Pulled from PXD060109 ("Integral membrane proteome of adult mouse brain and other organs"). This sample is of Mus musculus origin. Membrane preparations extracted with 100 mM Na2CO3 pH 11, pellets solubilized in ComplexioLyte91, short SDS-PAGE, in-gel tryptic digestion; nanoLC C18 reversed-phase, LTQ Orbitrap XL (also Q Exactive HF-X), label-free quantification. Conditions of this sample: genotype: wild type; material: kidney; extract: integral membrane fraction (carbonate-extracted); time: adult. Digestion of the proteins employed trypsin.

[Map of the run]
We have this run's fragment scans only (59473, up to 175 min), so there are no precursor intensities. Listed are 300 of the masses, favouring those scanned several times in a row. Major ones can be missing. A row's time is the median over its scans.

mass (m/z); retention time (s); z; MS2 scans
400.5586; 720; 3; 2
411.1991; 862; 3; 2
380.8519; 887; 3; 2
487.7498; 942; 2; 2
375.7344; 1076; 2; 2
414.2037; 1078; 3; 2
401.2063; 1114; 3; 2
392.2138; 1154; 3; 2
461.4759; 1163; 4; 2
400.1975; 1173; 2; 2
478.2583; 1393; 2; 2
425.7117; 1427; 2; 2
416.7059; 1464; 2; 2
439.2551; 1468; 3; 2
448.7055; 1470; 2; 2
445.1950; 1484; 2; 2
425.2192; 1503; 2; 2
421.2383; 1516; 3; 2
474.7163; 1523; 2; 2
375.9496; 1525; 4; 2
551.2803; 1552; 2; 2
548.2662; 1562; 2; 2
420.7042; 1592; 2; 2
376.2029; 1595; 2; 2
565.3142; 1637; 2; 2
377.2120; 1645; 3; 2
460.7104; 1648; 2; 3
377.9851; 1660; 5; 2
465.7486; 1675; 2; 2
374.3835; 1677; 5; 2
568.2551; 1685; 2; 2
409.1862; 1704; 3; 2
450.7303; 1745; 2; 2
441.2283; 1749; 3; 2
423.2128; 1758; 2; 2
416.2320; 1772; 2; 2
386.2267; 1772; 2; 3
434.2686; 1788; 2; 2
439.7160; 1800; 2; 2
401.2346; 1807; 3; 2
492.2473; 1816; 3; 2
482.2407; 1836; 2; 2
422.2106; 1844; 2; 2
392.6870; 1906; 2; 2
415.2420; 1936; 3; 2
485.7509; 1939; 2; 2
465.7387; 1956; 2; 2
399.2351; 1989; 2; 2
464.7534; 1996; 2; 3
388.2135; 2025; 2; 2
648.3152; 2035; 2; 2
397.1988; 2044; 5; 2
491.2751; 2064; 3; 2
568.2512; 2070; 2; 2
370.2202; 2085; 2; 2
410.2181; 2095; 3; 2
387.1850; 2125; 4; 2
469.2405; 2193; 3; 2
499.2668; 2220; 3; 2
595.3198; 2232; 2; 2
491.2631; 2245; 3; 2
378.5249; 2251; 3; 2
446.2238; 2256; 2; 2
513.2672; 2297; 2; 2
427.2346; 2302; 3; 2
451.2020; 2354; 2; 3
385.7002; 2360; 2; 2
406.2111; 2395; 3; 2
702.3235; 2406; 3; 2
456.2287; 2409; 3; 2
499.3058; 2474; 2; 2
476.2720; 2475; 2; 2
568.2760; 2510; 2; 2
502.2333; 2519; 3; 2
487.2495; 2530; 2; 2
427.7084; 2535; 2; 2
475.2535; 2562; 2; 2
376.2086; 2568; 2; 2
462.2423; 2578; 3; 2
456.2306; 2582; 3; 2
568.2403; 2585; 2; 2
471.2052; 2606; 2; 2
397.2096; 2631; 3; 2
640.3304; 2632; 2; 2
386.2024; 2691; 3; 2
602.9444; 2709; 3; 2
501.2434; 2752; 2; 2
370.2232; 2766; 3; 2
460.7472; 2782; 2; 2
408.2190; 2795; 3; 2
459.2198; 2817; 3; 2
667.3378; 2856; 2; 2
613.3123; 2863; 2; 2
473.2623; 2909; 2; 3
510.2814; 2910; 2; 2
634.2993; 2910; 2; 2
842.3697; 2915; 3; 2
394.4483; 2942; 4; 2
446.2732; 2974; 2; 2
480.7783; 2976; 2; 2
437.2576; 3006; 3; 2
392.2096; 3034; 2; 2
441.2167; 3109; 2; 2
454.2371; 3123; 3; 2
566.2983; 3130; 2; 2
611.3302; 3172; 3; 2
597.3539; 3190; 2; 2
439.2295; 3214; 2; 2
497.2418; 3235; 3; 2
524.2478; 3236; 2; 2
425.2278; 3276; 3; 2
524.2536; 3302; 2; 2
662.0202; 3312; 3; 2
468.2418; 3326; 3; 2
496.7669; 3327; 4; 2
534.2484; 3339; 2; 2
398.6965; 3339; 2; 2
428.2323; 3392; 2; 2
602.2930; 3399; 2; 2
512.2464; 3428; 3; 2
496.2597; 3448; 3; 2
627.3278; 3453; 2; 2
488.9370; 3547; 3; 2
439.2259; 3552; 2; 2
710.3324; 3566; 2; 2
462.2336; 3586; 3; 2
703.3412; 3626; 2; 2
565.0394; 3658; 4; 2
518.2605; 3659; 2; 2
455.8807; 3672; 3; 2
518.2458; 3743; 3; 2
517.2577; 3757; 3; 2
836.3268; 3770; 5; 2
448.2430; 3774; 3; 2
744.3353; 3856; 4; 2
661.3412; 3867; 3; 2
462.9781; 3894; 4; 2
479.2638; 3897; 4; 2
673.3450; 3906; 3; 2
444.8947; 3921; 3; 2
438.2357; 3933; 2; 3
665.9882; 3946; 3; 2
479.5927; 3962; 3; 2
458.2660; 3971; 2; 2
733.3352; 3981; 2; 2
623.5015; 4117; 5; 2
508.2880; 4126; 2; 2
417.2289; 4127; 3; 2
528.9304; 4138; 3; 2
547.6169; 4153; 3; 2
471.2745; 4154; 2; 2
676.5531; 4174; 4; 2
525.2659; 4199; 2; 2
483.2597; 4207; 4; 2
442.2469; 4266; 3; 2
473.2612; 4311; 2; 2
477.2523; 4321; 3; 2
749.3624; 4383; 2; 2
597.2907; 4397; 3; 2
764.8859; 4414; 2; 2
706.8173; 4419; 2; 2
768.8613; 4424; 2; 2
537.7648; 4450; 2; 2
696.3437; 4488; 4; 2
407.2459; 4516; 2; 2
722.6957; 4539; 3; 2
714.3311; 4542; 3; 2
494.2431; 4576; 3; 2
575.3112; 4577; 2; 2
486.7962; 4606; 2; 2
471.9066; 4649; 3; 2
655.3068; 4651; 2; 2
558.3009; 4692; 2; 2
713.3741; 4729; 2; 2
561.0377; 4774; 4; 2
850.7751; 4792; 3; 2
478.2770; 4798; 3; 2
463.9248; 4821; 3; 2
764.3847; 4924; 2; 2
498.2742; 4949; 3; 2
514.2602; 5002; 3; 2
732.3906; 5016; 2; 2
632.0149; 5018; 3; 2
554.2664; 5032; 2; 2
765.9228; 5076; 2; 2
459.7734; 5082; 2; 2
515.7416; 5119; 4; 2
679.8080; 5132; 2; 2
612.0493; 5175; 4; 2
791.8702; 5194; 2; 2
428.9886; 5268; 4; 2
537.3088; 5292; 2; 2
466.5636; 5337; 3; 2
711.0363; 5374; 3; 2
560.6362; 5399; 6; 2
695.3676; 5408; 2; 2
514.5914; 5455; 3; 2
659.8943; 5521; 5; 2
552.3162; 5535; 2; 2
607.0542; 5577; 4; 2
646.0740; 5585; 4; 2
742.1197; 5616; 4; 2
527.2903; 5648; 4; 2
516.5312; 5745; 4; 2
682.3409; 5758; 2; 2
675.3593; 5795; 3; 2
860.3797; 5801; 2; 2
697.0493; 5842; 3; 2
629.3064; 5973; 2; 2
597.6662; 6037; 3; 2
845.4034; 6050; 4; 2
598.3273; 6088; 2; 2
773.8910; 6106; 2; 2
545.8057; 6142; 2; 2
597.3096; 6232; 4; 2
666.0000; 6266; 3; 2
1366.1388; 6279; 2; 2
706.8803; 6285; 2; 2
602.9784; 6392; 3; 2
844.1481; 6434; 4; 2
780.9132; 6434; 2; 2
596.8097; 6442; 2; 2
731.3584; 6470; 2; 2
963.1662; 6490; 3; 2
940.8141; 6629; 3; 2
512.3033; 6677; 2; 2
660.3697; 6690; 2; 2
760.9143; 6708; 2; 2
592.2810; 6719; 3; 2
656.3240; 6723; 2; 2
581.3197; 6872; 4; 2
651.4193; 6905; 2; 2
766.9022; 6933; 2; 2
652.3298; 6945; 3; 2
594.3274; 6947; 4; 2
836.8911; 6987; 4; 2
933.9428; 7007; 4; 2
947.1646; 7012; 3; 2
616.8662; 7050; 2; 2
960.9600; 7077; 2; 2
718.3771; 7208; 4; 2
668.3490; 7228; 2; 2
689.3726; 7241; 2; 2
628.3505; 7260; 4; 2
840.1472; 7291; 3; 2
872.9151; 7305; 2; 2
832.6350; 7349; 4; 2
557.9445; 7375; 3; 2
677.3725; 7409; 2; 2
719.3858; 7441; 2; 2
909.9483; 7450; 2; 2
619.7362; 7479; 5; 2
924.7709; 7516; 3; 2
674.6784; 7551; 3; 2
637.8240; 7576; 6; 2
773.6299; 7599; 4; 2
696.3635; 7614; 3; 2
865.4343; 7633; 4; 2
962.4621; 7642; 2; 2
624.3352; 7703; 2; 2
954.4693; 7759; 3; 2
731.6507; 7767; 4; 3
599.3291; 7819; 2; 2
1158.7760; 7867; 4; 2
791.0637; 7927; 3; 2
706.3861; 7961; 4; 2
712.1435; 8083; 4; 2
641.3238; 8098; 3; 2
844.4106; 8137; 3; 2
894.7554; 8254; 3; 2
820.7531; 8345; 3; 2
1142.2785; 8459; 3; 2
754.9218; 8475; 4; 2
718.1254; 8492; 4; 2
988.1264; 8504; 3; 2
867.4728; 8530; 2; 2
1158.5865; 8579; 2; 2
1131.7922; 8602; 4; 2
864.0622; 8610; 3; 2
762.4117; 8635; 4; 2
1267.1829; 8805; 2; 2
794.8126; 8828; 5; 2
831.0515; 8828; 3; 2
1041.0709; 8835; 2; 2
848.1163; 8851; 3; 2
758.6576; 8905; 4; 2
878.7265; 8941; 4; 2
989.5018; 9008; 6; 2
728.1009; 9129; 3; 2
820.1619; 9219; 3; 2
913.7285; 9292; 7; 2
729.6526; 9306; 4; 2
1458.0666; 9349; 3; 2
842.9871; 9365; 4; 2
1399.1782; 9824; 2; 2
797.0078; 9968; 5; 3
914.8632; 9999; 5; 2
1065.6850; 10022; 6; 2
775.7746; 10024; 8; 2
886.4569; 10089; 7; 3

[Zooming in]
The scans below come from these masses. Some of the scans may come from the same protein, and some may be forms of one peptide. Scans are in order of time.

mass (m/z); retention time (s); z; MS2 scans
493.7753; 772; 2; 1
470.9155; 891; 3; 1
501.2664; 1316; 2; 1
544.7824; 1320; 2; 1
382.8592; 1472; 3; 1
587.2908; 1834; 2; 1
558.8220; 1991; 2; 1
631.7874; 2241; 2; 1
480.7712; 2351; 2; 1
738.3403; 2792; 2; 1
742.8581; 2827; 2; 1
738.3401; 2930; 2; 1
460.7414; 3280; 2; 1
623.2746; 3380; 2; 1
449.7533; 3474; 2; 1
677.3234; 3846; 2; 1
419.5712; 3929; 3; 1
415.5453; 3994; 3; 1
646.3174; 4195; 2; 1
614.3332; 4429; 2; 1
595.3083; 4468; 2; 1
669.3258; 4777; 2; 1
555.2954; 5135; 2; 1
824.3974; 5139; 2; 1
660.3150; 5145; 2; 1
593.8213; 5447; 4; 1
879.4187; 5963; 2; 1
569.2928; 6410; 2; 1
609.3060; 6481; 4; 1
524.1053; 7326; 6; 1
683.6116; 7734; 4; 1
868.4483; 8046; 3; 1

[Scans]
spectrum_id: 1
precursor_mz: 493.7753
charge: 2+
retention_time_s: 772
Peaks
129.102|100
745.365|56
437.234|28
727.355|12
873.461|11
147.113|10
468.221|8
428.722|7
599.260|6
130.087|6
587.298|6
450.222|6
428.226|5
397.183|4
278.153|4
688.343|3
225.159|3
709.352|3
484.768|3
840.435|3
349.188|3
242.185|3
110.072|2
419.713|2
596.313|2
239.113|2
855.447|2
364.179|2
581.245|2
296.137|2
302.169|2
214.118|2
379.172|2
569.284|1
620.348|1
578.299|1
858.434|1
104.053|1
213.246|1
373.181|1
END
Leading candidate: IKGTHTAMK
ID confidence: 0.99
Protein: Electron transfer flavoprotein-ubiquinone oxidoreductase, mitochondrial (Etfdh, Q921G7)
Marked peaks: 104.053 = M immonium, 110.072 = H immonium, 129.102 = y1-H2O+, 130.087 = y1-NH3+, 147.113 = y1+, 225.159 = b2-NH3+, 239.113 = internal TH, 242.185 = b2+, 278.153 = y2+, 296.137 = internal GTH, 349.188 = y3+, 364.179 = y7-H2O++, 373.181 = y7++, 397.183 = internal GTHT, 428.226 = y8-H2O++, 428.722 = y8-NH3++, 437.234 = y8++, 484.768 = precursor-H2O++, 569.284 = y5-H2O+, 587.298 = y5+, 620.348 = b6-H2O+, 688.343 = y6+, 727.355 = y7-H2O+, 745.365 = y7+, 840.435 = b8+, 855.447 = y8-H2O+, 873.461 = y8+

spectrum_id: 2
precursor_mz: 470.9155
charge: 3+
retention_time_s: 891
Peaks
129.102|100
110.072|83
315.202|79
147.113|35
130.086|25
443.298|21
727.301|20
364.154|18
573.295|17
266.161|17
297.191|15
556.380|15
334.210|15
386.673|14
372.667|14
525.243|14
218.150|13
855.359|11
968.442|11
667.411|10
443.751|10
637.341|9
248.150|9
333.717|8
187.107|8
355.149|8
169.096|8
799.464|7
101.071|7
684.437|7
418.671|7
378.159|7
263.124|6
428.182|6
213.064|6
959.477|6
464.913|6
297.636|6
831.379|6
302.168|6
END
Leading candidate: HKGSDSDQLKPAK
ID confidence: 0.99
Protein: Electron transfer flavoprotein-ubiquinone oxidoreductase, mitochondrial (Etfdh, Q921G7)
Marked peaks: 101.071 = Q immonium, 110.072 = H immonium, 129.102 = y1-H2O+, 130.086 = y1-NH3+, 147.113 = y1+, 169.096 = internal PA, 218.150 = y2+, 248.150 = b2-H2O+, 263.124 = b5++, 266.161 = b2+, 297.191 = y3-H2O+, 297.636 = b6-H2O++, 315.202 = y3+, 334.210 = y6-NH3++, 355.149 = b7-H2O++, 364.154 = b7++, 428.182 = b8++, 443.298 = y4+, 443.751 = y8++, 464.913 = precursor-H2O+++, 525.243 = b5+, 556.380 = y5+, 573.295 = y11++, 637.341 = y12++, 667.411 = y6-NH3+, 684.437 = y6+, 727.301 = b7+, 799.464 = y7+, 855.359 = b8+, 968.442 = b9+

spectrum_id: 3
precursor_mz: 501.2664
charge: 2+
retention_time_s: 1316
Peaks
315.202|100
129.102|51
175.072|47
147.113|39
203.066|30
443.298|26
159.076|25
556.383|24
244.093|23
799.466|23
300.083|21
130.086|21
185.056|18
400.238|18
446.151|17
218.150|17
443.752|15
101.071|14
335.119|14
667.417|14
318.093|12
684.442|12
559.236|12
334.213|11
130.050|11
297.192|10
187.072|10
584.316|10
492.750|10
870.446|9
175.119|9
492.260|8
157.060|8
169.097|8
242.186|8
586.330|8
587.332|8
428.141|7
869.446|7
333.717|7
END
Compared with scan 2, the neutral mass is about 409.21 Da lighter. The peaks in common include that scan's y1+, y2+, y3+, y4+, y5+, y6+, y7+ and y8++. Shifted by that mass: scan 2's b7+ to 318.093 (b3+ here), b8+ to 446.151 (b4+ here), b9+ to 559.236 (b5+ here).
Leading candidate: DSDQLKPAK
ID confidence: 0.99
Protein: Electron transfer flavoprotein-ubiquinone oxidoreductase, mitochondrial (Etfdh, Q921G7)
Marked peaks: 101.071 = Q immonium, 129.102 = y1-H2O+, 130.086 = y1-NH3+, 147.113 = y1+, 169.097 = internal PA, 175.072 = a2+, 185.056 = b2-H2O+, 203.066 = b2+, 218.150 = y2+, 242.186 = internal LK, 244.093 = internal DQ, 297.192 = y3-H2O+, 300.083 = b3-H2O+, 315.202 = y3+, 318.093 = b3+, 334.213 = y6-NH3++, 400.238 = y7++, 428.141 = b4-H2O+, 443.298 = y4+, 443.752 = y8++, 446.151 = b4+, 492.260 = precursor-H2O++, 492.750 = precursor-NH3++, 556.383 = y5+, 559.236 = b5+, 667.417 = y6-NH3+, 684.442 = y6+, 799.466 = y7+

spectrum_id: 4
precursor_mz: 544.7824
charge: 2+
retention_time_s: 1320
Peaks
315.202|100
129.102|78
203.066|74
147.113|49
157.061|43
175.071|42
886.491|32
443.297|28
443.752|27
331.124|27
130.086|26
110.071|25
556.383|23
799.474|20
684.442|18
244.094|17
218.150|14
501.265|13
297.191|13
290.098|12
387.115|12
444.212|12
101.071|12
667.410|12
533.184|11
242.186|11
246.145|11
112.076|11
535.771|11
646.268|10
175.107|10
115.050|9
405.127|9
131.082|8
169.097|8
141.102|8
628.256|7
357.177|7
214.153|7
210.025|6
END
Compared with scan 3, this peptide measures about 87.03 Da heavier. The peaks in common include that scan's y1+, y2+, y3+, y4+, y5+, y6+, y7+ and y8++. Moved by the same mass: that scan's b2+ to 290.098 (b3+ here), b3+ to 405.127 (b4+ here), b4+ to 533.184 (b5+ here), b5+ to 646.268 (b6+ here).
Leading candidate: SDSDQLKPAK
ID confidence: 0.99
Protein: Electron transfer flavoprotein-ubiquinone oxidoreductase, mitochondrial (Etfdh, Q921G7)
Marked peaks: 101.071 = Q immonium, 129.102 = y1-H2O+, 130.086 = y1-NH3+, 141.102 = internal PA-CO, 147.113 = y1+, 169.097 = internal PA, 175.071 = a2+, 203.066 = b2+, 218.150 = y2+, 242.186 = internal LK, 244.094 = internal DQ, 290.098 = b3+, 297.191 = y3-H2O+, 315.202 = y3+, 331.124 = internal SDQ, 357.177 = internal DQL, 387.115 = b4-H2O+, 405.127 = b4+, 443.297 = y4+, 443.752 = y8++, 444.212 = internal SDQL, 501.265 = y9++, 533.184 = b5+, 535.771 = precursor-H2O++, 556.383 = y5+, 628.256 = b6-H2O+, 646.268 = b6+, 667.410 = y6-NH3+, 684.442 = y6+, 799.474 = y7+, 886.491 = y8+

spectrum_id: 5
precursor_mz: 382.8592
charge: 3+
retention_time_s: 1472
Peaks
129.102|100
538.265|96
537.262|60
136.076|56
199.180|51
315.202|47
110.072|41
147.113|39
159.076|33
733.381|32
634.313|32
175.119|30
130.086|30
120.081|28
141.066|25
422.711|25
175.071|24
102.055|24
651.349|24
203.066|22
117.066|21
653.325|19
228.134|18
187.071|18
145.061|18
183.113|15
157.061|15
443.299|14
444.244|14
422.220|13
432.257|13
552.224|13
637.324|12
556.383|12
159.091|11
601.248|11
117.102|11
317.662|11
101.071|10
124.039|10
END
Against scan 4, the neutral mass is about 58.01 Da heavier. Recurring here: scan 4's y1+, y3+, y4+ and y5+.
Leading candidate: GSDSDQ[Deamidated]LKPAK
ID confidence: 0.95
Protein: Electron transfer flavoprotein-ubiquinone oxidoreductase, mitochondrial (Etfdh, Q921G7)
Marked peaks: 117.066 = a2+, 129.102 = y1-H2O+, 130.086 = y1-NH3+, 145.061 = b2+, 147.113 = y1+, 315.202 = y3+, 443.299 = y4+, 444.244 = y8++, 556.383 = y5+

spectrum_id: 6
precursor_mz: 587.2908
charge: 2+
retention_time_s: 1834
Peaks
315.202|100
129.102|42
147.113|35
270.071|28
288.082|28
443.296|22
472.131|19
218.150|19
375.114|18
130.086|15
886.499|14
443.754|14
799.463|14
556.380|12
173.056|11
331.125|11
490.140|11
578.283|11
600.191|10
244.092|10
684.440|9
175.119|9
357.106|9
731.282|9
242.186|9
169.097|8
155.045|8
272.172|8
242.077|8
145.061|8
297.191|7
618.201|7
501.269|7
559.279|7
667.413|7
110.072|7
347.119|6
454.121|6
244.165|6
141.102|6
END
Against scan 5, the neutral mass is about 27.01 Da heavier. Recurring here: that scan's y1+, y3+, y4+ and y5+.
Leading candidate: [Formyl]-GSDSDQLKPAK
ID confidence: 0.90
Protein: Electron transfer flavoprotein-ubiquinone oxidoreductase, mitochondrial (Etfdh, Q921G7)
Marked peaks: 129.102 = y1-H2O+, 130.086 = y1-NH3+, 141.102 = internal PA-CO, 145.061 = a2+, 147.113 = y1+, 155.045 = b2-H2O+, 169.097 = internal PA, 173.056 = b2+, 218.150 = y2+, 242.186 = internal LK, 244.092 = internal DQ, 270.071 = b3-H2O+, 288.082 = b3+, 297.191 = y3-H2O+, 315.202 = y3+, 331.125 = internal SDQ, 347.119 = a4+, 357.106 = b4-H2O+, 375.114 = b4+, 443.296 = y4+, 443.754 = y8++, 472.131 = b5-H2O+, 490.140 = b5+, 501.269 = y9++, 556.380 = y5+, 578.283 = precursor-H2O++, 600.191 = b6-H2O+, 618.201 = b6+, 667.413 = y6-NH3+, 684.440 = y6+, 731.282 = b7+, 799.463 = y7+, 886.499 = y8+

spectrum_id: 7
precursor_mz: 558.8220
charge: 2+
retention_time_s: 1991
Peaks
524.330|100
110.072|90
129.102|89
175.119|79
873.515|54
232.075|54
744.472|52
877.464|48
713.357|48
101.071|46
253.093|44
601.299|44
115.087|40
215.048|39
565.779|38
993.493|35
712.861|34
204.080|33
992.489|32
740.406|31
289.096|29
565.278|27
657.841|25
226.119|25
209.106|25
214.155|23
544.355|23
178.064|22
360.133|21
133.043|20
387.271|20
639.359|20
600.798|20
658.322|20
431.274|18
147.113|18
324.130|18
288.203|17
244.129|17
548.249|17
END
Leading candidate: DKESLLAGKR
ID confidence: 0.99
Protein: Plasmalemma vesicle-associated protein (Plvap, Q91VC4)
Marked peaks: 175.119 = y1+, 226.119 = b2-H2O+, 244.129 = b2+, 431.274 = y4+, 544.355 = y5+, 744.472 = y7+, 873.515 = y8+
Likely co-fragmented peptide: AC[Carbamidomethyl]QIAHDHTDHVIR, charge 3, m/z 558.27; its peaks: 232.075 = b2+, 288.203 = y2+, 360.133 = b3+, 387.271 = y3+, 524.330 = y4+, 639.359 = y5+, 740.406 = y6+, 877.464 = y7+, 992.489 = y8+

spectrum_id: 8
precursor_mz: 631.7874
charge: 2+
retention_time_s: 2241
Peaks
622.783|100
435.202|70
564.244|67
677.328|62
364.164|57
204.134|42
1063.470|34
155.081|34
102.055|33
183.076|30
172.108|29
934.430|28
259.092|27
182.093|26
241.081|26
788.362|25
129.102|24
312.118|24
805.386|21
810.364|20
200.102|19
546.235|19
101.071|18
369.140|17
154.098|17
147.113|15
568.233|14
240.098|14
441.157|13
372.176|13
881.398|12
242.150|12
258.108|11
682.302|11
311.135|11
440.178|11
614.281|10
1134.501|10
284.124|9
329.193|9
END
Leading candidate: QAEEQLEAC[Carbamidomethyl]GK
ID confidence: 0.99
Protein: a variant or close relative of Plasmalemma vesicle-associated protein (Plvap, Q91VC4)
Marked peaks: 101.071 = a1+, 102.055 = E immonium, 129.102 = y1-H2O+, 147.113 = y1+, 172.108 = a2+, 182.093 = b2-H2O+, 183.076 = b2-NH3+, 200.102 = b2+, 204.134 = y2+, 240.098 = internal EQ-H2O, 241.081 = internal EE-H2O, 242.150 = internal QL, 258.108 = internal EQ, 259.092 = internal EE, 311.135 = b3-H2O+, 312.118 = b3-NH3+, 364.164 = y3+, 435.202 = y4+, 440.178 = b4-H2O+, 441.157 = b4-NH3+, 546.235 = y5-H2O+, 564.244 = y5+, 568.233 = b5-H2O+, 622.783 = precursor-H2O++, 677.328 = y6+, 682.302 = b6-NH3+, 788.362 = y7-NH3+, 805.386 = y7+, 810.364 = b7-H2O+, 881.398 = b8-H2O+, 934.430 = y8+, 1063.470 = y9+, 1134.501 = y10+

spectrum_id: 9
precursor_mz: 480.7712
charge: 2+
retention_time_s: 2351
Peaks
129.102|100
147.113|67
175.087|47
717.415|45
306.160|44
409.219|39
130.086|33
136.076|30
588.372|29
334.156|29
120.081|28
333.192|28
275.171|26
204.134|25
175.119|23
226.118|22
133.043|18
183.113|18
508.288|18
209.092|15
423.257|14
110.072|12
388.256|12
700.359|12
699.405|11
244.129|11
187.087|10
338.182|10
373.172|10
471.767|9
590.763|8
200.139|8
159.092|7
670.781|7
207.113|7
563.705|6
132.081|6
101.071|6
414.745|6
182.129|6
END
Relative to scan 7, this peptide measures about 156.10 Da lighter. Shared peaks include scan 7's b2+. Moved by the same mass: that scan's y4+ to 275.171 (y3+ here), y5+ to 388.256 (y4+ here), y7+ to 588.372 (y6+ here), y8+ to 717.415 (y7+ here).
Leading candidate: DKESLLAGK
ID confidence: 0.99
Protein: Plasmalemma vesicle-associated protein (Plvap, Q91VC4)
Marked peaks: 129.102 = y1-H2O+, 130.086 = y1-NH3+, 147.113 = y1+, 204.134 = y2+, 226.118 = b2-H2O+, 244.129 = b2+, 275.171 = y3+, 373.172 = b3+, 388.256 = y4+, 414.745 = y8-NH3++, 423.257 = y8++, 471.767 = precursor-H2O++, 588.372 = y6+, 699.405 = y7-H2O+, 717.415 = y7+

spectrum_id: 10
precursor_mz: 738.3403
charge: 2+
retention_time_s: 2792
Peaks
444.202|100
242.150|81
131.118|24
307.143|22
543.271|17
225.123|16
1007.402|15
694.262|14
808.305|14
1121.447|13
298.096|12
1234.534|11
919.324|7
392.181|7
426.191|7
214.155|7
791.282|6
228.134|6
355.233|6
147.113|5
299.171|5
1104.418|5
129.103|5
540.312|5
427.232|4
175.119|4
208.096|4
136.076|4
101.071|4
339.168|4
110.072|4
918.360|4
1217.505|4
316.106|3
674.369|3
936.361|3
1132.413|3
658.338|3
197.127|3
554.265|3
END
Leading candidate: LQINAQNC[Trioxidation]VHC[Carbamidomethyl]K
ID confidence: 0.90
Protein: Electron transfer flavoprotein-ubiquinone oxidoreductase, mitochondrial (Etfdh, Q921G7)
Marked peaks: 101.071 = Q immonium, 110.072 = H immonium, 129.103 = y1-H2O+, 147.113 = y1+, 214.155 = a2+, 225.123 = b2-NH3+, 228.134 = internal IN, 242.150 = b2+, 298.096 = internal HC[Carbamidomethyl], 299.171 = internal INA, 307.143 = y2+, 355.233 = b3+, 426.191 = y3-H2O+, 427.232 = internal QINA, 444.202 = y3+, 540.312 = b5+, 543.271 = y4+, 694.262 = y5+, 791.282 = y6-NH3+, 808.305 = y6+, 936.361 = y7+, 1007.402 = y8+, 1104.418 = y9-NH3+, 1121.447 = y9+, 1217.505 = y10-NH3+, 1234.534 = y10+

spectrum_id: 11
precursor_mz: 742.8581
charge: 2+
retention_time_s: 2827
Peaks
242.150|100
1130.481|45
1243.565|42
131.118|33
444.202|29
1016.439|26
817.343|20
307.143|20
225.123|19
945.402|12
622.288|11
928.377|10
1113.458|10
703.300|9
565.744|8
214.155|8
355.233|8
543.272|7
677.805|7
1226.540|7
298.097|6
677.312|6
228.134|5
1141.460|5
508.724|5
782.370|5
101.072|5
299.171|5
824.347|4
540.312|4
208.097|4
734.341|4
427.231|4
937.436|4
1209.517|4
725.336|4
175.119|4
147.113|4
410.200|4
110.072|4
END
Relative to scan 10, this peptide measures about 9.04 Da heavier. The peaks in common include that scan's b2+, b3+, b5+, y1+, y2+, y3+ and y4+. Shifted by that mass: that scan's y5+ to 703.300, y6+ to 817.343, y7+ to 945.402, y8+ to 1016.439, y9+ to 1130.481.
Leading candidate: LQINAQNC[Carbamidomethyl]VHC[Carbamidomethyl]K
ID confidence: 0.99
Protein: Electron transfer flavoprotein-ubiquinone oxidoreductase, mitochondrial (Etfdh, Q921G7)
Marked peaks: 101.072 = Q immonium, 110.072 = H immonium, 147.113 = y1+, 214.155 = a2+, 225.123 = b2-NH3+, 228.134 = internal IN, 242.150 = b2+, 298.097 = internal HC[Carbamidomethyl], 299.171 = internal INA, 307.143 = y2+, 355.233 = b3+, 427.231 = internal QINA, 444.202 = y3+, 508.724 = y8++, 540.312 = b5+, 543.272 = y4+, 565.744 = y9++, 622.288 = y10++, 677.805 = y11-NH3++, 703.300 = y5+, 734.341 = precursor-NH3++, 817.343 = y6+, 928.377 = y7-NH3+, 945.402 = y7+, 1016.439 = y8+, 1113.458 = y9-NH3+, 1130.481 = y9+, 1226.540 = y10-NH3+, 1243.565 = y10+

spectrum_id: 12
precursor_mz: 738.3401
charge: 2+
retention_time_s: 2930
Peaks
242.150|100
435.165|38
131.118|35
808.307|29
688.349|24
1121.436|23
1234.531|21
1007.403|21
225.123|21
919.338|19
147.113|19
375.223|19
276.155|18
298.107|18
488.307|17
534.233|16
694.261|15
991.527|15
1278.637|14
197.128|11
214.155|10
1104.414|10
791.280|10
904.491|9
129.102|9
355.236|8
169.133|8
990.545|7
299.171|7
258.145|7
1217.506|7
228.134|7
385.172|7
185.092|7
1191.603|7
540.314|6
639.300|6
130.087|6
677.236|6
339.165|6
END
Same precursor as scan 10, but 2 min later. A modification may sit on another residue here, which would move the fragments between the two sites. Shared peaks include scan 10's b3+, b5+, y1+, y5+, y6+, y8+, y9+ and y10+.
Leading candidate: LQINAQNC[Carbamidomethyl]VHC[Trioxidation]K
ID confidence: 0.90
Protein: Electron transfer flavoprotein-ubiquinone oxidoreductase, mitochondrial (Etfdh, Q921G7)
Marked peaks: 129.102 = y1-H2O+, 130.087 = y1-NH3+, 147.113 = y1+, 214.155 = a2+, 225.123 = b2-NH3+, 228.134 = internal IN, 242.150 = b2+, 298.107 = y2+, 299.171 = internal INA, 355.236 = b3+, 435.165 = y3+, 534.233 = y4+, 540.314 = b5+, 677.236 = y5-NH3+, 694.261 = y5+, 791.280 = y6-NH3+, 808.307 = y6+, 919.338 = y7-NH3+, 1007.403 = y8+, 1104.414 = y9-NH3+, 1121.436 = y9+, 1217.506 = y10-NH3+, 1234.531 = y10+

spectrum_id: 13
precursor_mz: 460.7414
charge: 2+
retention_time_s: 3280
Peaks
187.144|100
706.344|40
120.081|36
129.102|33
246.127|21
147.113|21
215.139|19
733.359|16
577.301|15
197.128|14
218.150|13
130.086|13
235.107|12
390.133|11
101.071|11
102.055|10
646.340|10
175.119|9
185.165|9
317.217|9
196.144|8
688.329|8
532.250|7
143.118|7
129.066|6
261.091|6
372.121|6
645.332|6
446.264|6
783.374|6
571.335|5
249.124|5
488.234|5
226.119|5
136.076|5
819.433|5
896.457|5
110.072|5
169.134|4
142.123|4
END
Leading candidate: TLEMEVAK
ID confidence: 0.99
Protein: Plasmalemma vesicle-associated protein (Plvap, Q91VC4)
Marked peaks: 102.055 = E immonium, 129.102 = y1-H2O+, 130.086 = y1-NH3+, 147.113 = y1+, 187.144 = a2+, 197.128 = b2-H2O+, 215.139 = b2+, 218.150 = y2+, 261.091 = internal EM, 317.217 = y3+, 372.121 = internal EME-H2O, 390.133 = internal EME, 446.264 = y4+, 577.301 = y5+, 688.329 = y6-H2O+, 706.344 = y6+, 819.433 = y7+

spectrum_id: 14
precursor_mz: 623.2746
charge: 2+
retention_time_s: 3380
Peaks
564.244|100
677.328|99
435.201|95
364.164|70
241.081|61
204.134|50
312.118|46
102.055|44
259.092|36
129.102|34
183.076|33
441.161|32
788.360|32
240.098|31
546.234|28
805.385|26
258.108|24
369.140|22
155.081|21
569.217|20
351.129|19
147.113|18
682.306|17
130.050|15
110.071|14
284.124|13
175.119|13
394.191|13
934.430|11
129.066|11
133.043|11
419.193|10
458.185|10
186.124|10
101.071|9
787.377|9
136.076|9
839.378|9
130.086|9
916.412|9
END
Against scan 8, the neutral mass is about 17.03 Da lighter. Shared peaks include that scan's y1+, y2+, y3+, y4+, y5+, y6+, y7+ and y8+. Moved by the same mass: scan 8's b2+ to 183.076.
Leading candidate: [Gln->pyro-Glu]-QAEEQLEAC[Carbamidomethyl]GK
ID confidence: 0.99
Protein: a variant or close relative of Plasmalemma vesicle-associated protein (Plvap, Q91VC4)
Marked peaks: 101.071 = Q immonium, 102.055 = E immonium, 129.102 = y1-H2O+, 130.086 = y1-NH3+, 133.043 = C(cam) immonium, 147.113 = y1+, 155.081 = a2+, 183.076 = b2+, 186.124 = y2-H2O+, 204.134 = y2+, 240.098 = internal EQ-H2O, 241.081 = internal EE-H2O, 258.108 = internal EQ, 259.092 = internal EE, 284.124 = a3+, 312.118 = b3+, 364.164 = y3+, 394.191 = y7-H2O++, 435.201 = y4+, 441.161 = b4+, 458.185 = internal AEEQ, 546.234 = y5-H2O+, 564.244 = y5+, 569.217 = b5+, 677.328 = y6+, 682.306 = b6+, 787.377 = y7-H2O+, 788.360 = y7-NH3+, 805.385 = y7+, 916.412 = y8-H2O+, 934.430 = y8+

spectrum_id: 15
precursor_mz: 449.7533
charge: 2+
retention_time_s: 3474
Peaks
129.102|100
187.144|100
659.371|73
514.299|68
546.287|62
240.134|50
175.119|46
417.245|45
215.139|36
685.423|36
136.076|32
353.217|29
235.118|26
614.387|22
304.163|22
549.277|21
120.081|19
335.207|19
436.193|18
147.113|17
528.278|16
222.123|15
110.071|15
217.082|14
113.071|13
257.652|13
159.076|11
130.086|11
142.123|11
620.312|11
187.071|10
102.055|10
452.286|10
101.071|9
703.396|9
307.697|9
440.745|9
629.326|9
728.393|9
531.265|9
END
Leading candidate: [Gln->pyro-Glu]-QKLELER
ID confidence: 0.98
Protein: Plasmalemma vesicle-associated protein (Plvap, Q91VC4) (or a close relative)
Marked peaks: 101.071 = Q immonium, 102.055 = E immonium, 175.119 = y1+, 222.123 = b2-H2O+, 240.134 = b2+, 304.163 = y2+, 335.207 = b3-H2O+, 353.217 = b3+, 417.245 = y3+, 440.745 = precursor-H2O++, 528.278 = y4-H2O+, 546.287 = y4+, 659.371 = y5+

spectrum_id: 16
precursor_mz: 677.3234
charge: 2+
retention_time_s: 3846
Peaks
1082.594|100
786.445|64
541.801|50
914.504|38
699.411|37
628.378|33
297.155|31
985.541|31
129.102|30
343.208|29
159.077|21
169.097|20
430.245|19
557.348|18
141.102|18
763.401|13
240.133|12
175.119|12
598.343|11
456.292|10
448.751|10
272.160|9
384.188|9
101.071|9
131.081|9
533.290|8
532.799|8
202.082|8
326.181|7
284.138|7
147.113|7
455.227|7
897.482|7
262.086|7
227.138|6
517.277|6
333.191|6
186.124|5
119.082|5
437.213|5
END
Leading candidate: TC[Carbamidomethyl]ESLPGIM[Oxidation]TTK
ID confidence: 0.90
Protein: Plasmalemma vesicle-associated protein (Plvap, Q91VC4)
Marked peaks: 129.102 = y1-H2O+, 147.113 = y1+, 262.086 = b2+, 763.401 = y7+
Likely co-fragmented peptide: SALPAQSAATLPAR, charge 2, m/z 677.38; its peaks: 159.077 = b2+, 175.119 = y1+, 272.160 = b3+, 343.208 = y3+, 456.292 = y4+, 628.378 = y6+, 699.411 = y7+, 786.445 = y8+, 914.504 = y9+, 985.541 = y10+, 1082.594 = y11+

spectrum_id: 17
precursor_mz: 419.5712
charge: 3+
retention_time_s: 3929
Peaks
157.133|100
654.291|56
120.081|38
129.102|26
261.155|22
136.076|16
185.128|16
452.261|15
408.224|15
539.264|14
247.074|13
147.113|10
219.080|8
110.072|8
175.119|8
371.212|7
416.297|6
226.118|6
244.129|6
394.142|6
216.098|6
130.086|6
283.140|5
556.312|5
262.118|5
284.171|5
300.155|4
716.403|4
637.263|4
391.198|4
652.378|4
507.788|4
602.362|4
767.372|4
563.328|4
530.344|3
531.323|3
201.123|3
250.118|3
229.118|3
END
Leading candidate: ITNYLTVPAHK
ID confidence: 0.90
Protein: Sodium/hydrogen exchanger 1 (Slc9a1, Q61165)
Marked peaks: 110.072 = H immonium, 129.102 = y1-H2O+, 130.086 = y1-NH3+, 136.076 = Y immonium, 147.113 = y1+, 284.171 = y2+, 452.261 = y4+, 652.378 = y6+
Likely co-fragmented peptide: AIDMFNK, charge 2, m/z 419.71; its peaks: 185.128 = b2+, 261.155 = y2+, 300.155 = b3+, 408.224 = y3+, 539.264 = y4+, 654.291 = y5+, 767.372 = y6+

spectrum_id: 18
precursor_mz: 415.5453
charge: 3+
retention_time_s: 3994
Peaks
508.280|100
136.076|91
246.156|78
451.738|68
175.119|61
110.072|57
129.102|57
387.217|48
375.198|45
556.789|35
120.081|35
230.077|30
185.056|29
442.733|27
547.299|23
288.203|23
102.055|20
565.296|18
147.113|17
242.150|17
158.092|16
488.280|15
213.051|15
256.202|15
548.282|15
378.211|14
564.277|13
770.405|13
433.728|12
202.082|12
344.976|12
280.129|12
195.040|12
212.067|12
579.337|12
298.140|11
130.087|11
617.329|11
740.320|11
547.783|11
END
Leading candidate: DNLERELEAR
ID confidence: 0.99
Protein: Plasmalemma vesicle-associated protein (Plvap, Q91VC4)
Marked peaks: 102.055 = E immonium, 158.092 = y1-NH3+, 175.119 = y1+, 202.082 = a2+, 212.067 = b2-H2O+, 213.051 = b2-NH3+, 230.077 = b2+, 246.156 = y2+, 375.198 = y3+, 378.211 = y6-H2O++, 387.217 = y6++, 442.733 = y7-H2O++, 451.738 = y7++, 488.280 = y4+, 508.280 = y8++, 556.789 = y9-NH3++, 565.296 = y9++, 617.329 = y5+, 740.320 = b6-NH3+

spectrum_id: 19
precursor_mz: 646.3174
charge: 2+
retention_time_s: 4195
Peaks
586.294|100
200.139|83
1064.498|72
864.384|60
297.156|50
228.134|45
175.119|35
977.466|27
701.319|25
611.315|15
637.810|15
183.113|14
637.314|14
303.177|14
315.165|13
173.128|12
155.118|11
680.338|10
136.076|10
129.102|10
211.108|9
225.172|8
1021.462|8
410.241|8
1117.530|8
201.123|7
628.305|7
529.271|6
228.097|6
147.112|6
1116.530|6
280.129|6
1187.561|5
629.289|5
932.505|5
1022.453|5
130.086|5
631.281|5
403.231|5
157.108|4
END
Leading candidate: NLSIYDGPEQR
ID confidence: 0.99
Protein: Electron transfer flavoprotein-ubiquinone oxidoreductase, mitochondrial (Etfdh, Q921G7)
Marked peaks: 136.076 = Y immonium, 157.108 = y1-H2O+, 173.128 = internal LS-CO, 175.119 = y1+, 183.113 = internal LS-H2O, 200.139 = a2+, 201.123 = internal LS, 211.108 = b2-NH3+, 228.134 = b2+, 297.156 = b3-H2O+, 303.177 = y2+, 315.165 = b3+, 410.241 = b4-H2O+, 529.271 = y4+, 586.294 = y5+, 637.314 = precursor-H2O++, 637.810 = precursor-NH3++, 701.319 = y6+, 864.384 = y7+, 977.466 = y8+, 1064.498 = y9+
Likely co-fragmented peptide: RLPEDLYNDR, charge 2, m/z 645.83; its peaks: 611.315 = b5+, 680.338 = y5+, 1021.462 = y8+, 1116.530 = b9+

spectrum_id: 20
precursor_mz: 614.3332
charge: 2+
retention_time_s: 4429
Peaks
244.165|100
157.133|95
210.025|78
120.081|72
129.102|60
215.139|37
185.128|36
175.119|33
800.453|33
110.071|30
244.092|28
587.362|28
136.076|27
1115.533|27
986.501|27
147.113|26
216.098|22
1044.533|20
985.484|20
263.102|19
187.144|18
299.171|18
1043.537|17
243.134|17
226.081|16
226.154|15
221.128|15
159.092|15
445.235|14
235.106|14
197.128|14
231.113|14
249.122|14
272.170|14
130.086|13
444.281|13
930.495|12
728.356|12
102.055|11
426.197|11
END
Leading candidate: ALNEGGLQ[Deamidated]SIPK
ID confidence: 0.95
Protein: Electron transfer flavoprotein-ubiquinone oxidoreductase, mitochondrial (Etfdh, Q921G7)
Marked peaks: 102.055 = E immonium, 129.102 = y1-H2O+, 130.086 = y1-NH3+, 147.113 = y1+, 157.133 = a2+, 185.128 = b2+, 226.081 = internal EGG-H2O, 226.154 = y2-H2O+, 244.092 = internal EGG, 244.165 = y2+, 299.171 = b3+, 444.281 = y4+, 800.453 = y8+, 1043.537 = y10+, 1044.533 = y10+ isotope

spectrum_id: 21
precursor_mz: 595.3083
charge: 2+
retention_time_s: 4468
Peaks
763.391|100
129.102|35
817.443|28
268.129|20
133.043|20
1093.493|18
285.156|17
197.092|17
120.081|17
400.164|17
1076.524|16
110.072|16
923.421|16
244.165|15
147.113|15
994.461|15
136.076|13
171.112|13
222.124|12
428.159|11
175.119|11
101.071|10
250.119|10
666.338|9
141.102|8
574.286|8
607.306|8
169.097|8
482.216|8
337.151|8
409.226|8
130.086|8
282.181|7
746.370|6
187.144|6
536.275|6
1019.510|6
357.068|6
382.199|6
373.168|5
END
Leading candidate: IGSDPLAYEPK
ID confidence: 0.99
Protein: Sodium/hydrogen exchanger 1 (Slc9a1, Q61165)
Marked peaks: 129.102 = y1-H2O+, 130.086 = y1-NH3+, 136.076 = Y immonium, 147.113 = y1+, 171.112 = b2+, 244.165 = y2+, 282.181 = internal PLA, 373.168 = b4+, 409.226 = y7++, 536.275 = y4+, 574.286 = internal PLAYE, 607.306 = y5+, 817.443 = y7+, 1019.510 = y9+, 1076.524 = y10+

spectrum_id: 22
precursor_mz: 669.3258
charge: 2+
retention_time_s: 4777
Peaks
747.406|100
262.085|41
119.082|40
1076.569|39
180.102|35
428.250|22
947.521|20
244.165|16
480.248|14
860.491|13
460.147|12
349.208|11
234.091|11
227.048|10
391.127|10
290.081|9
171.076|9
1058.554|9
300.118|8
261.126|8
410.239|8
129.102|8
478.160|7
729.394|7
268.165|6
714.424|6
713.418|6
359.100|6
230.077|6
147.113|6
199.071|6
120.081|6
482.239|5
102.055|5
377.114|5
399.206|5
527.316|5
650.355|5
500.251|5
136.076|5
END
Against scan 16, this peptide measures about 16.00 Da lighter. Shared peaks include that scan's b2+ and y1+. Moved by the same mass: that scan's y7+ to 747.406.
Leading candidate: TC[Carbamidomethyl]ESLPGIMTTK
ID confidence: 0.99
Protein: Plasmalemma vesicle-associated protein (Plvap, Q91VC4)
Marked peaks: 102.055 = E immonium, 129.102 = y1-H2O+, 147.113 = y1+, 234.091 = a2+, 262.085 = b2+, 268.165 = internal LPG, 290.081 = internal C[Carbamidomethyl]E, 349.208 = y3+, 359.100 = internal C[Carbamidomethyl]ES-H2O, 377.114 = internal C[Carbamidomethyl]ES, 391.127 = b3+, 399.206 = internal PGIM, 460.147 = b4-H2O+, 478.160 = b4+, 480.248 = y4+, 500.251 = internal PGIMT, 650.355 = y6+, 729.394 = y7-H2O+, 747.406 = y7+, 860.491 = y8+, 947.521 = y9+, 1058.554 = y10-H2O+, 1076.569 = y10+

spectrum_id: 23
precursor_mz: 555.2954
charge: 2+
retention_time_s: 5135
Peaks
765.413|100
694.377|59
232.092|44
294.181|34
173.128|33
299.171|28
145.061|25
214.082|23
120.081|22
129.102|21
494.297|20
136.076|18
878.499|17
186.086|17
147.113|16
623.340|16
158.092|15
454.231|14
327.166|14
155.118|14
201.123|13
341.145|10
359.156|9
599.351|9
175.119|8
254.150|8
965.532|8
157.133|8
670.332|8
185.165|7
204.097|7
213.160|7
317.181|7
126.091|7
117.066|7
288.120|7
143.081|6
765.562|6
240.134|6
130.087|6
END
Leading candidate: SGSLAAESIFK
ID confidence: 0.99
Protein: Electron transfer flavoprotein-ubiquinone oxidoreductase, mitochondrial (Etfdh, Q921G7)
Marked peaks: 117.066 = a2+, 120.081 = F immonium, 129.102 = y1-H2O+, 130.087 = y1-NH3+, 143.081 = internal AA, 145.061 = b2+, 147.113 = y1+, 173.128 = internal SL-CO, 201.123 = internal SL, 204.097 = a3+, 214.082 = b3-H2O+, 232.092 = b3+, 288.120 = internal AES, 294.181 = y2+, 327.166 = b4-H2O+, 359.156 = internal AAES, 494.297 = y4+, 623.340 = y5+, 694.377 = y6+, 765.413 = y7+, 878.499 = y8+, 965.532 = y9+

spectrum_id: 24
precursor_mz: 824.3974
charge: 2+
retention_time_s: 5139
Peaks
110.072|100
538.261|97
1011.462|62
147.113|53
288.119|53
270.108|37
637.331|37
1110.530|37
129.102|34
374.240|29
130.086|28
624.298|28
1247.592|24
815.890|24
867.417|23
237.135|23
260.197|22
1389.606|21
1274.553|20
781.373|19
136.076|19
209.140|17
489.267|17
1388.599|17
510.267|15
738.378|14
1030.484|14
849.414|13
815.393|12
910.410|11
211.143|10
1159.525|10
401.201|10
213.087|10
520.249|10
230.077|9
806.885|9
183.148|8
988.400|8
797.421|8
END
Leading candidate: [Formyl]-TTGLHVTEYEDNLK
ID confidence: 0.90
Protein: Electron transfer flavoprotein-ubiquinone oxidoreductase, mitochondrial (Etfdh, Q921G7)
Marked peaks: 110.072 = H immonium, 129.102 = y1-H2O+, 130.086 = y1-NH3+, 136.076 = Y immonium, 147.113 = y1+, 209.140 = internal HV-CO, 213.087 = b2-H2O+, 230.077 = internal DN, 237.135 = internal HV, 260.197 = y2+, 270.108 = b3-H2O+, 288.119 = b3+, 374.240 = y3+, 401.201 = b4+, 489.267 = y4+, 510.267 = a5+, 520.249 = b5-H2O+, 538.261 = b5+, 624.298 = y10++, 637.331 = b6+, 738.378 = b7+, 781.373 = y6+, 815.393 = precursor-H2O++, 815.890 = precursor-NH3++, 849.414 = b8-H2O+, 867.417 = b8+, 910.410 = y7+, 1011.462 = y8+, 1030.484 = b9+, 1110.530 = y9+, 1159.525 = b10+, 1247.592 = y10+, 1274.553 = b11+, 1388.599 = b12+, 1389.606 = b12+ isotope

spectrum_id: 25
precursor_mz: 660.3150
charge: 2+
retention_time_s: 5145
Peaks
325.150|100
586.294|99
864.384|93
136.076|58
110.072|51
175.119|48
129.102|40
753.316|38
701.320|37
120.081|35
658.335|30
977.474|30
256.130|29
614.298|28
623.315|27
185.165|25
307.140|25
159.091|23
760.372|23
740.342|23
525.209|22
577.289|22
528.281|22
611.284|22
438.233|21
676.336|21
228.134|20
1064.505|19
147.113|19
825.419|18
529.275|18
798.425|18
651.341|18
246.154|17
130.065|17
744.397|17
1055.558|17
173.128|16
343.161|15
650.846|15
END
Compared with scan 19, this peptide measures about 28.00 Da heavier. Shared peaks include scan 19's y1+, y4+, y5+, y6+, y7+, y8+ and y9+. Shifted by that mass: that scan's b2+ to 256.130, b3+ to 343.161.
Leading candidate: [Formyl]-NLSIYDGPEQR
ID confidence: 0.90
Protein: Electron transfer flavoprotein-ubiquinone oxidoreductase, mitochondrial (Etfdh, Q921G7)
Marked peaks: 136.076 = Y immonium, 175.119 = y1+, 228.134 = a2+, 256.130 = b2+, 325.150 = b3-H2O+, 343.161 = b3+, 438.233 = b4-H2O+, 529.275 = y4+, 586.294 = y5+, 701.320 = y6+, 864.384 = y7+, 977.474 = y8+, 1064.505 = y9+

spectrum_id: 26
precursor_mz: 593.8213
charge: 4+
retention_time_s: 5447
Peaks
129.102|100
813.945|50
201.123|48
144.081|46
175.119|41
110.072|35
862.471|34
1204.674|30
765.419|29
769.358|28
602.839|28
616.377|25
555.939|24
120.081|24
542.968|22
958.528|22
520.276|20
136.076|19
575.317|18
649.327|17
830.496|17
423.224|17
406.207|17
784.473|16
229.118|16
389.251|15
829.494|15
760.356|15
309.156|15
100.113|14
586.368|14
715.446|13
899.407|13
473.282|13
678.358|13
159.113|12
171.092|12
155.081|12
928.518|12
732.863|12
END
Leading candidate: VSGPPPNPPPIDPASLEEFKKR
ID confidence: 0.60
Other possibilities: none of these 0.40
Protein: Plasmalemma vesicle-associated protein (Plvap, Q91VC4), if the peptide is right
Marked peaks: 120.081 = F immonium, 159.113 = a2+, 175.119 = y1+, 309.156 = internal PPN, 406.207 = internal PPPN, 423.224 = internal PPID, 520.276 = internal PPPID, 542.968 = y14+++, 575.317 = y15+++, 602.839 = y10++, 649.327 = b7+, 765.419 = y13++, 813.945 = y14++, 862.471 = y15++, 1204.674 = y10+

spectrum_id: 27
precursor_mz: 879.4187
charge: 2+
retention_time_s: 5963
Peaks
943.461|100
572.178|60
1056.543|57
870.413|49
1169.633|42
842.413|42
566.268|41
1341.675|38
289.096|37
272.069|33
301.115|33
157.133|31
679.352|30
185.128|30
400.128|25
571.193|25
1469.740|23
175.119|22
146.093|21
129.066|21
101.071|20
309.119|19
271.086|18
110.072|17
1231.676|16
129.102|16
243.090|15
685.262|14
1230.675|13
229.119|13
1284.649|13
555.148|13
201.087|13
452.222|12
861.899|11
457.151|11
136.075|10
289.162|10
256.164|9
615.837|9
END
Leading candidate: QC[Carbamidomethyl]QGDLITYINYNR
ID confidence: 0.99
Protein: Plasmalemma vesicle-associated protein (Plvap, Q91VC4)
Marked peaks: 101.071 = a1+, 136.075 = Y immonium, 175.119 = y1+, 229.119 = internal DL, 271.086 = b2-H2O+, 272.069 = b2-NH3+, 289.096 = b2+, 289.162 = y2+, 301.115 = internal QGD, 400.128 = b3-NH3+, 452.222 = y3+, 457.151 = b4-NH3+, 566.268 = y4+, 571.193 = b5-H2O+, 572.178 = b5-NH3+, 679.352 = y5+, 685.262 = b6-NH3+, 842.413 = y6+, 870.413 = precursor-H2O++, 943.461 = y7+, 1056.543 = y8+, 1169.633 = y9+, 1284.649 = y10+, 1341.675 = y11+, 1469.740 = y12+

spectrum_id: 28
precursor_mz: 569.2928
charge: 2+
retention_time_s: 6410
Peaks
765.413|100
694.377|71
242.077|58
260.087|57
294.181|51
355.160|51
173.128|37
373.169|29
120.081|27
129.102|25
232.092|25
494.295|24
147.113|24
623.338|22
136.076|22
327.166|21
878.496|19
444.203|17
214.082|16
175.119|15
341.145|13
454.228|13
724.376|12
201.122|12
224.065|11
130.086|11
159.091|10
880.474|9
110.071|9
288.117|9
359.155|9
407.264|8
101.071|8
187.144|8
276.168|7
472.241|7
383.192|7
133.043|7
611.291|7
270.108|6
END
Against scan 23, the neutral mass is about 27.99 Da heavier. Shared peaks include that scan's y1+, y2+, y4+, y5+, y6+, y7+ and y8+. Moved by the same mass: that scan's b3+ to 260.087.
Leading candidate: [Formyl]-SGSLAAESIFK
ID confidence: 0.90
Protein: Electron transfer flavoprotein-ubiquinone oxidoreductase, mitochondrial (Etfdh, Q921G7)
Marked peaks: 120.081 = F immonium, 129.102 = y1-H2O+, 130.086 = y1-NH3+, 147.113 = y1+, 173.128 = internal SL-CO, 201.122 = internal SL, 232.092 = a3+, 242.077 = b3-H2O+, 260.087 = b3+, 270.108 = internal AES-H2O, 276.168 = y2-H2O+, 288.117 = internal AES, 294.181 = y2+, 355.160 = b4-H2O+, 359.155 = internal AAES, 373.169 = b4+, 407.264 = y3+, 444.203 = b5+, 494.295 = y4+, 623.338 = y5+, 694.377 = y6+, 765.413 = y7+, 878.496 = y8+

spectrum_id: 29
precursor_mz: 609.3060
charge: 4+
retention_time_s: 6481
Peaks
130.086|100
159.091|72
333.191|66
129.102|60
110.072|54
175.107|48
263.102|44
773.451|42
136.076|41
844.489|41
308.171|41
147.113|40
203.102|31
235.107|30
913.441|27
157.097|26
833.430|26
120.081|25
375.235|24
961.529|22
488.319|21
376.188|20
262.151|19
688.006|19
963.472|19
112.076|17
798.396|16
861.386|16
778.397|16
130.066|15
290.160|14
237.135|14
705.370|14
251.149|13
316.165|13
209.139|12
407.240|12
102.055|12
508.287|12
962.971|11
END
Leading candidate: TTGLHVTEYEDNLKQSWVWK
ID confidence: 0.99
Protein: Electron transfer flavoprotein-ubiquinone oxidoreductase, mitochondrial (Etfdh, Q921G7)
Marked peaks: 102.055 = E immonium, 110.072 = H immonium, 129.102 = y1-H2O+, 130.086 = y1-NH3+, 136.076 = Y immonium, 147.113 = y1+, 159.091 = W immonium, 175.107 = a2+, 203.102 = b2+, 209.139 = internal HV-CO, 237.135 = internal HV, 251.149 = internal LH, 308.171 = internal GLH, 316.165 = y2-NH3+, 333.191 = y2+, 407.240 = internal GLHV, 688.006 = y16+++, 705.370 = y5+, 778.397 = y19+++, 798.396 = y12++, 833.430 = y6+, 913.441 = y14++, 961.529 = y7+, 962.971 = y15++, 963.472 = y15++ isotope

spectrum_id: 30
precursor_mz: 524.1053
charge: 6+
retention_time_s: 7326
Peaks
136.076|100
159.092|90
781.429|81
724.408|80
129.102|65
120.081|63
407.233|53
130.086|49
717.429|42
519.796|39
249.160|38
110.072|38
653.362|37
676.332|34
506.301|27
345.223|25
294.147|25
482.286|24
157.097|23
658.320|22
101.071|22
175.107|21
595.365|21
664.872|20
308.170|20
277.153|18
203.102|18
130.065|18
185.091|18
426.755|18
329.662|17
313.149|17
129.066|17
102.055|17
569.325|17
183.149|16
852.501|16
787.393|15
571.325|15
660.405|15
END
Leading candidate: TTGLHVTEYEDNLKQSWVWKELHAVR
ID confidence: 0.90
Protein: Electron transfer flavoprotein-ubiquinone oxidoreductase, mitochondrial (Etfdh, Q921G7)
Marked peaks: 101.071 = Q immonium, 102.055 = E immonium, 110.072 = H immonium, 136.076 = Y immonium, 159.092 = W immonium, 175.107 = a2+, 185.091 = b2-H2O+, 203.102 = b2+, 308.170 = internal GLH, 345.223 = y3+, 426.755 = y7++, 482.286 = y4+, 519.796 = y8++, 569.325 = y9++, 595.365 = y5+, 653.362 = y10-H2O++, 724.408 = y6+, 852.501 = y7+

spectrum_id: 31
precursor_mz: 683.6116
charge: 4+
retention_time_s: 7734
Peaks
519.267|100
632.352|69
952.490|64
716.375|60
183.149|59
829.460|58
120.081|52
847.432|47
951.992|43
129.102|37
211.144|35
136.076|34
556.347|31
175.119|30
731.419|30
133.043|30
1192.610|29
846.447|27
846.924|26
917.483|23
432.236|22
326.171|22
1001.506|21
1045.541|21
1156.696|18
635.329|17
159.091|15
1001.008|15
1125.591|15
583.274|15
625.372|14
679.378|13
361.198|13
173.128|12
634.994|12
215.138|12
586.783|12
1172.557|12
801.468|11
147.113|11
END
Leading candidate: KVQSLC[Carbamidomethyl]IPLDQEKFQADVLSAWR
ID confidence: 0.99
Protein: Plasmalemma vesicle-associated protein (Plvap, Q91VC4)
Marked peaks: 120.081 = F immonium, 133.043 = C(cam) immonium, 159.091 = W immonium, 175.119 = y1+, 211.144 = b2-NH3+, 326.171 = internal PLD, 361.198 = y2+, 432.236 = y3+, 519.267 = y4+, 556.347 = b5+, 583.274 = internal PLDQE, 632.352 = y5+, 634.994 = y16+++, 635.329 = y16+++ isotope, 716.375 = b6+, 731.419 = y6+, 801.468 = a7+, 829.460 = b7+, 846.447 = y7+, 846.924 = y14++, 847.432 = y14++ isotope, 917.483 = y8+, 951.992 = y16++, 952.490 = y16++ isotope, 1001.008 = b17++, 1001.506 = b17++ isotope, 1045.541 = y9+, 1192.610 = y10+

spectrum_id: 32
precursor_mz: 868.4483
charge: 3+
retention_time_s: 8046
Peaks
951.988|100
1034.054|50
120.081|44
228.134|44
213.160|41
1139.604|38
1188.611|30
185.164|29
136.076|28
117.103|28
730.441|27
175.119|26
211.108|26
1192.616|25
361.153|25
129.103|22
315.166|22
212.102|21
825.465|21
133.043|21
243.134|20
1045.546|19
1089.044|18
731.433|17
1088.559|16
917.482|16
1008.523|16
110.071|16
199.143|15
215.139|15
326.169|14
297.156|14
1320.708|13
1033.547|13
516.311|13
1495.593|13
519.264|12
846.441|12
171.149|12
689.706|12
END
Against scan 31, this peptide measures about 128.09 Da lighter. The peaks in common include scan 31's y1+, y4+, y6+, y7+, y8+, y9+, y10+ and y16++.
Leading candidate: VQSLC[Carbamidomethyl]IPLDQEKFQADVLSAWR
ID confidence: 0.99
Protein: Plasmalemma vesicle-associated protein (Plvap, Q91VC4)
Marked peaks: 120.081 = F immonium, 133.043 = C(cam) immonium, 175.119 = y1+, 185.164 = internal VL-CO, 211.108 = b2-NH3+, 213.160 = internal VL, 228.134 = b2+, 297.156 = b3-H2O+, 315.166 = b3+, 326.169 = internal PLD, 361.153 = internal SLC[Carbamidomethyl], 519.264 = y4+, 731.433 = y6+, 846.441 = y7+, 917.482 = y8+, 951.988 = y16++, 1008.523 = y17++, 1045.546 = y9+, 1088.559 = y18++, 1188.611 = y20++, 1192.616 = y10+, 1320.708 = y11+

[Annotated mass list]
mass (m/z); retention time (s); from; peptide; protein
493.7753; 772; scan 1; IKGTHTAMK; Etfdh
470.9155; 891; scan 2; HKGSDSDQLKPAK; Etfdh
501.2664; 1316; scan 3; DSDQLKPAK; Etfdh
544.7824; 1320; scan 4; SDSDQLKPAK; Etfdh
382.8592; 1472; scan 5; GSDSDQ[Deamidated]LKPAK; Etfdh
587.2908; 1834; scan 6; [Formyl]-GSDSDQLKPAK; Etfdh
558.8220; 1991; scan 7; DKESLLAGKR; Plvap
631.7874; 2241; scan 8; QAEEQLEAC[Carbamidomethyl]GK; a variant or close relative of Plvap
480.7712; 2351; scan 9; DKESLLAGK; Plvap
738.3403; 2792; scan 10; LQINAQNC[Trioxidation]VHC[Carbamidomethyl]K; Etfdh
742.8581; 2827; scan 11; LQINAQNC[Carbamidomethyl]VHC[Carbamidomethyl]K; Etfdh
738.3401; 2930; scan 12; LQINAQNC[Carbamidomethyl]VHC[Trioxidation]K; Etfdh
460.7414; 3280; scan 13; TLEMEVAK; Plvap
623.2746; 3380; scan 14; [Gln->pyro-Glu]-QAEEQLEAC[Carbamidomethyl]GK; a variant or close relative of Plvap
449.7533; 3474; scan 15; [Gln->pyro-Glu]-QKLELER; Plvap (or a close relative)
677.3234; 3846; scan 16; TC[Carbamidomethyl]ESLPGIM[Oxidation]TTK; Plvap
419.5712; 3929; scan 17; ITNYLTVPAHK; Slc9a1
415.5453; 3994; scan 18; DNLERELEAR; Plvap
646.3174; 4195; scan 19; NLSIYDGPEQR; Etfdh
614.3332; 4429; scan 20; ALNEGGLQ[Deamidated]SIPK; Etfdh
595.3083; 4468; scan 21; IGSDPLAYEPK; Slc9a1
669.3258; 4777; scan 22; TC[Carbamidomethyl]ESLPGIMTTK; Plvap
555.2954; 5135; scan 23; SGSLAAESIFK; Etfdh
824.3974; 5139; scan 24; [Formyl]-TTGLHVTEYEDNLK; Etfdh
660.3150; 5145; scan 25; [Formyl]-NLSIYDGPEQR; Etfdh
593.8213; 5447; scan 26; VSGPPPNPPPIDPASLEEFKKR (uncertain); Plvap, if the peptide is right
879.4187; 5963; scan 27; QC[Carbamidomethyl]QGDLITYINYNR; Plvap
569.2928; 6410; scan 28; [Formyl]-SGSLAAESIFK; Etfdh
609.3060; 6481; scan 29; TTGLHVTEYEDNLKQSWVWK; Etfdh
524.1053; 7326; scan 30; TTGLHVTEYEDNLKQSWVWKELHAVR; Etfdh
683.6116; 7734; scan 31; KVQSLC[Carbamidomethyl]IPLDQEKFQADVLSAWR; Plvap
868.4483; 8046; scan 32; VQSLC[Carbamidomethyl]IPLDQEKFQADVLSAWR; Plvap

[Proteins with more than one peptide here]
- Scans 1, 2, 3, 4, 5, 6, 10, 11, 12, 19, 20, 23, 24, 25, 28, 29 and 30: 12 peptides of Electron transfer flavoprotein-ubiquinone oxidoreductase, mitochondrial (Etfdh, Q921G7). These scans cover residues 364-375, 396-415, 426-451, 487-499, 548-558 and 578-589 of its 616 residues.
- Scans 7, 8, 9, 13, 14, 15, 16, 18, 22, 27, 31 and 32: 10 peptides of Plasmalemma vesicle-associated protein (Plvap, Q91VC4) or of its close relatives. Scan 26 may belong here too.
- Scans 17 and 21: 2 peptides of Sodium/hydrogen exchanger 1 (Slc9a1, Q61165). These scans cover residues 684-694 and 705-715 of its 820 residues.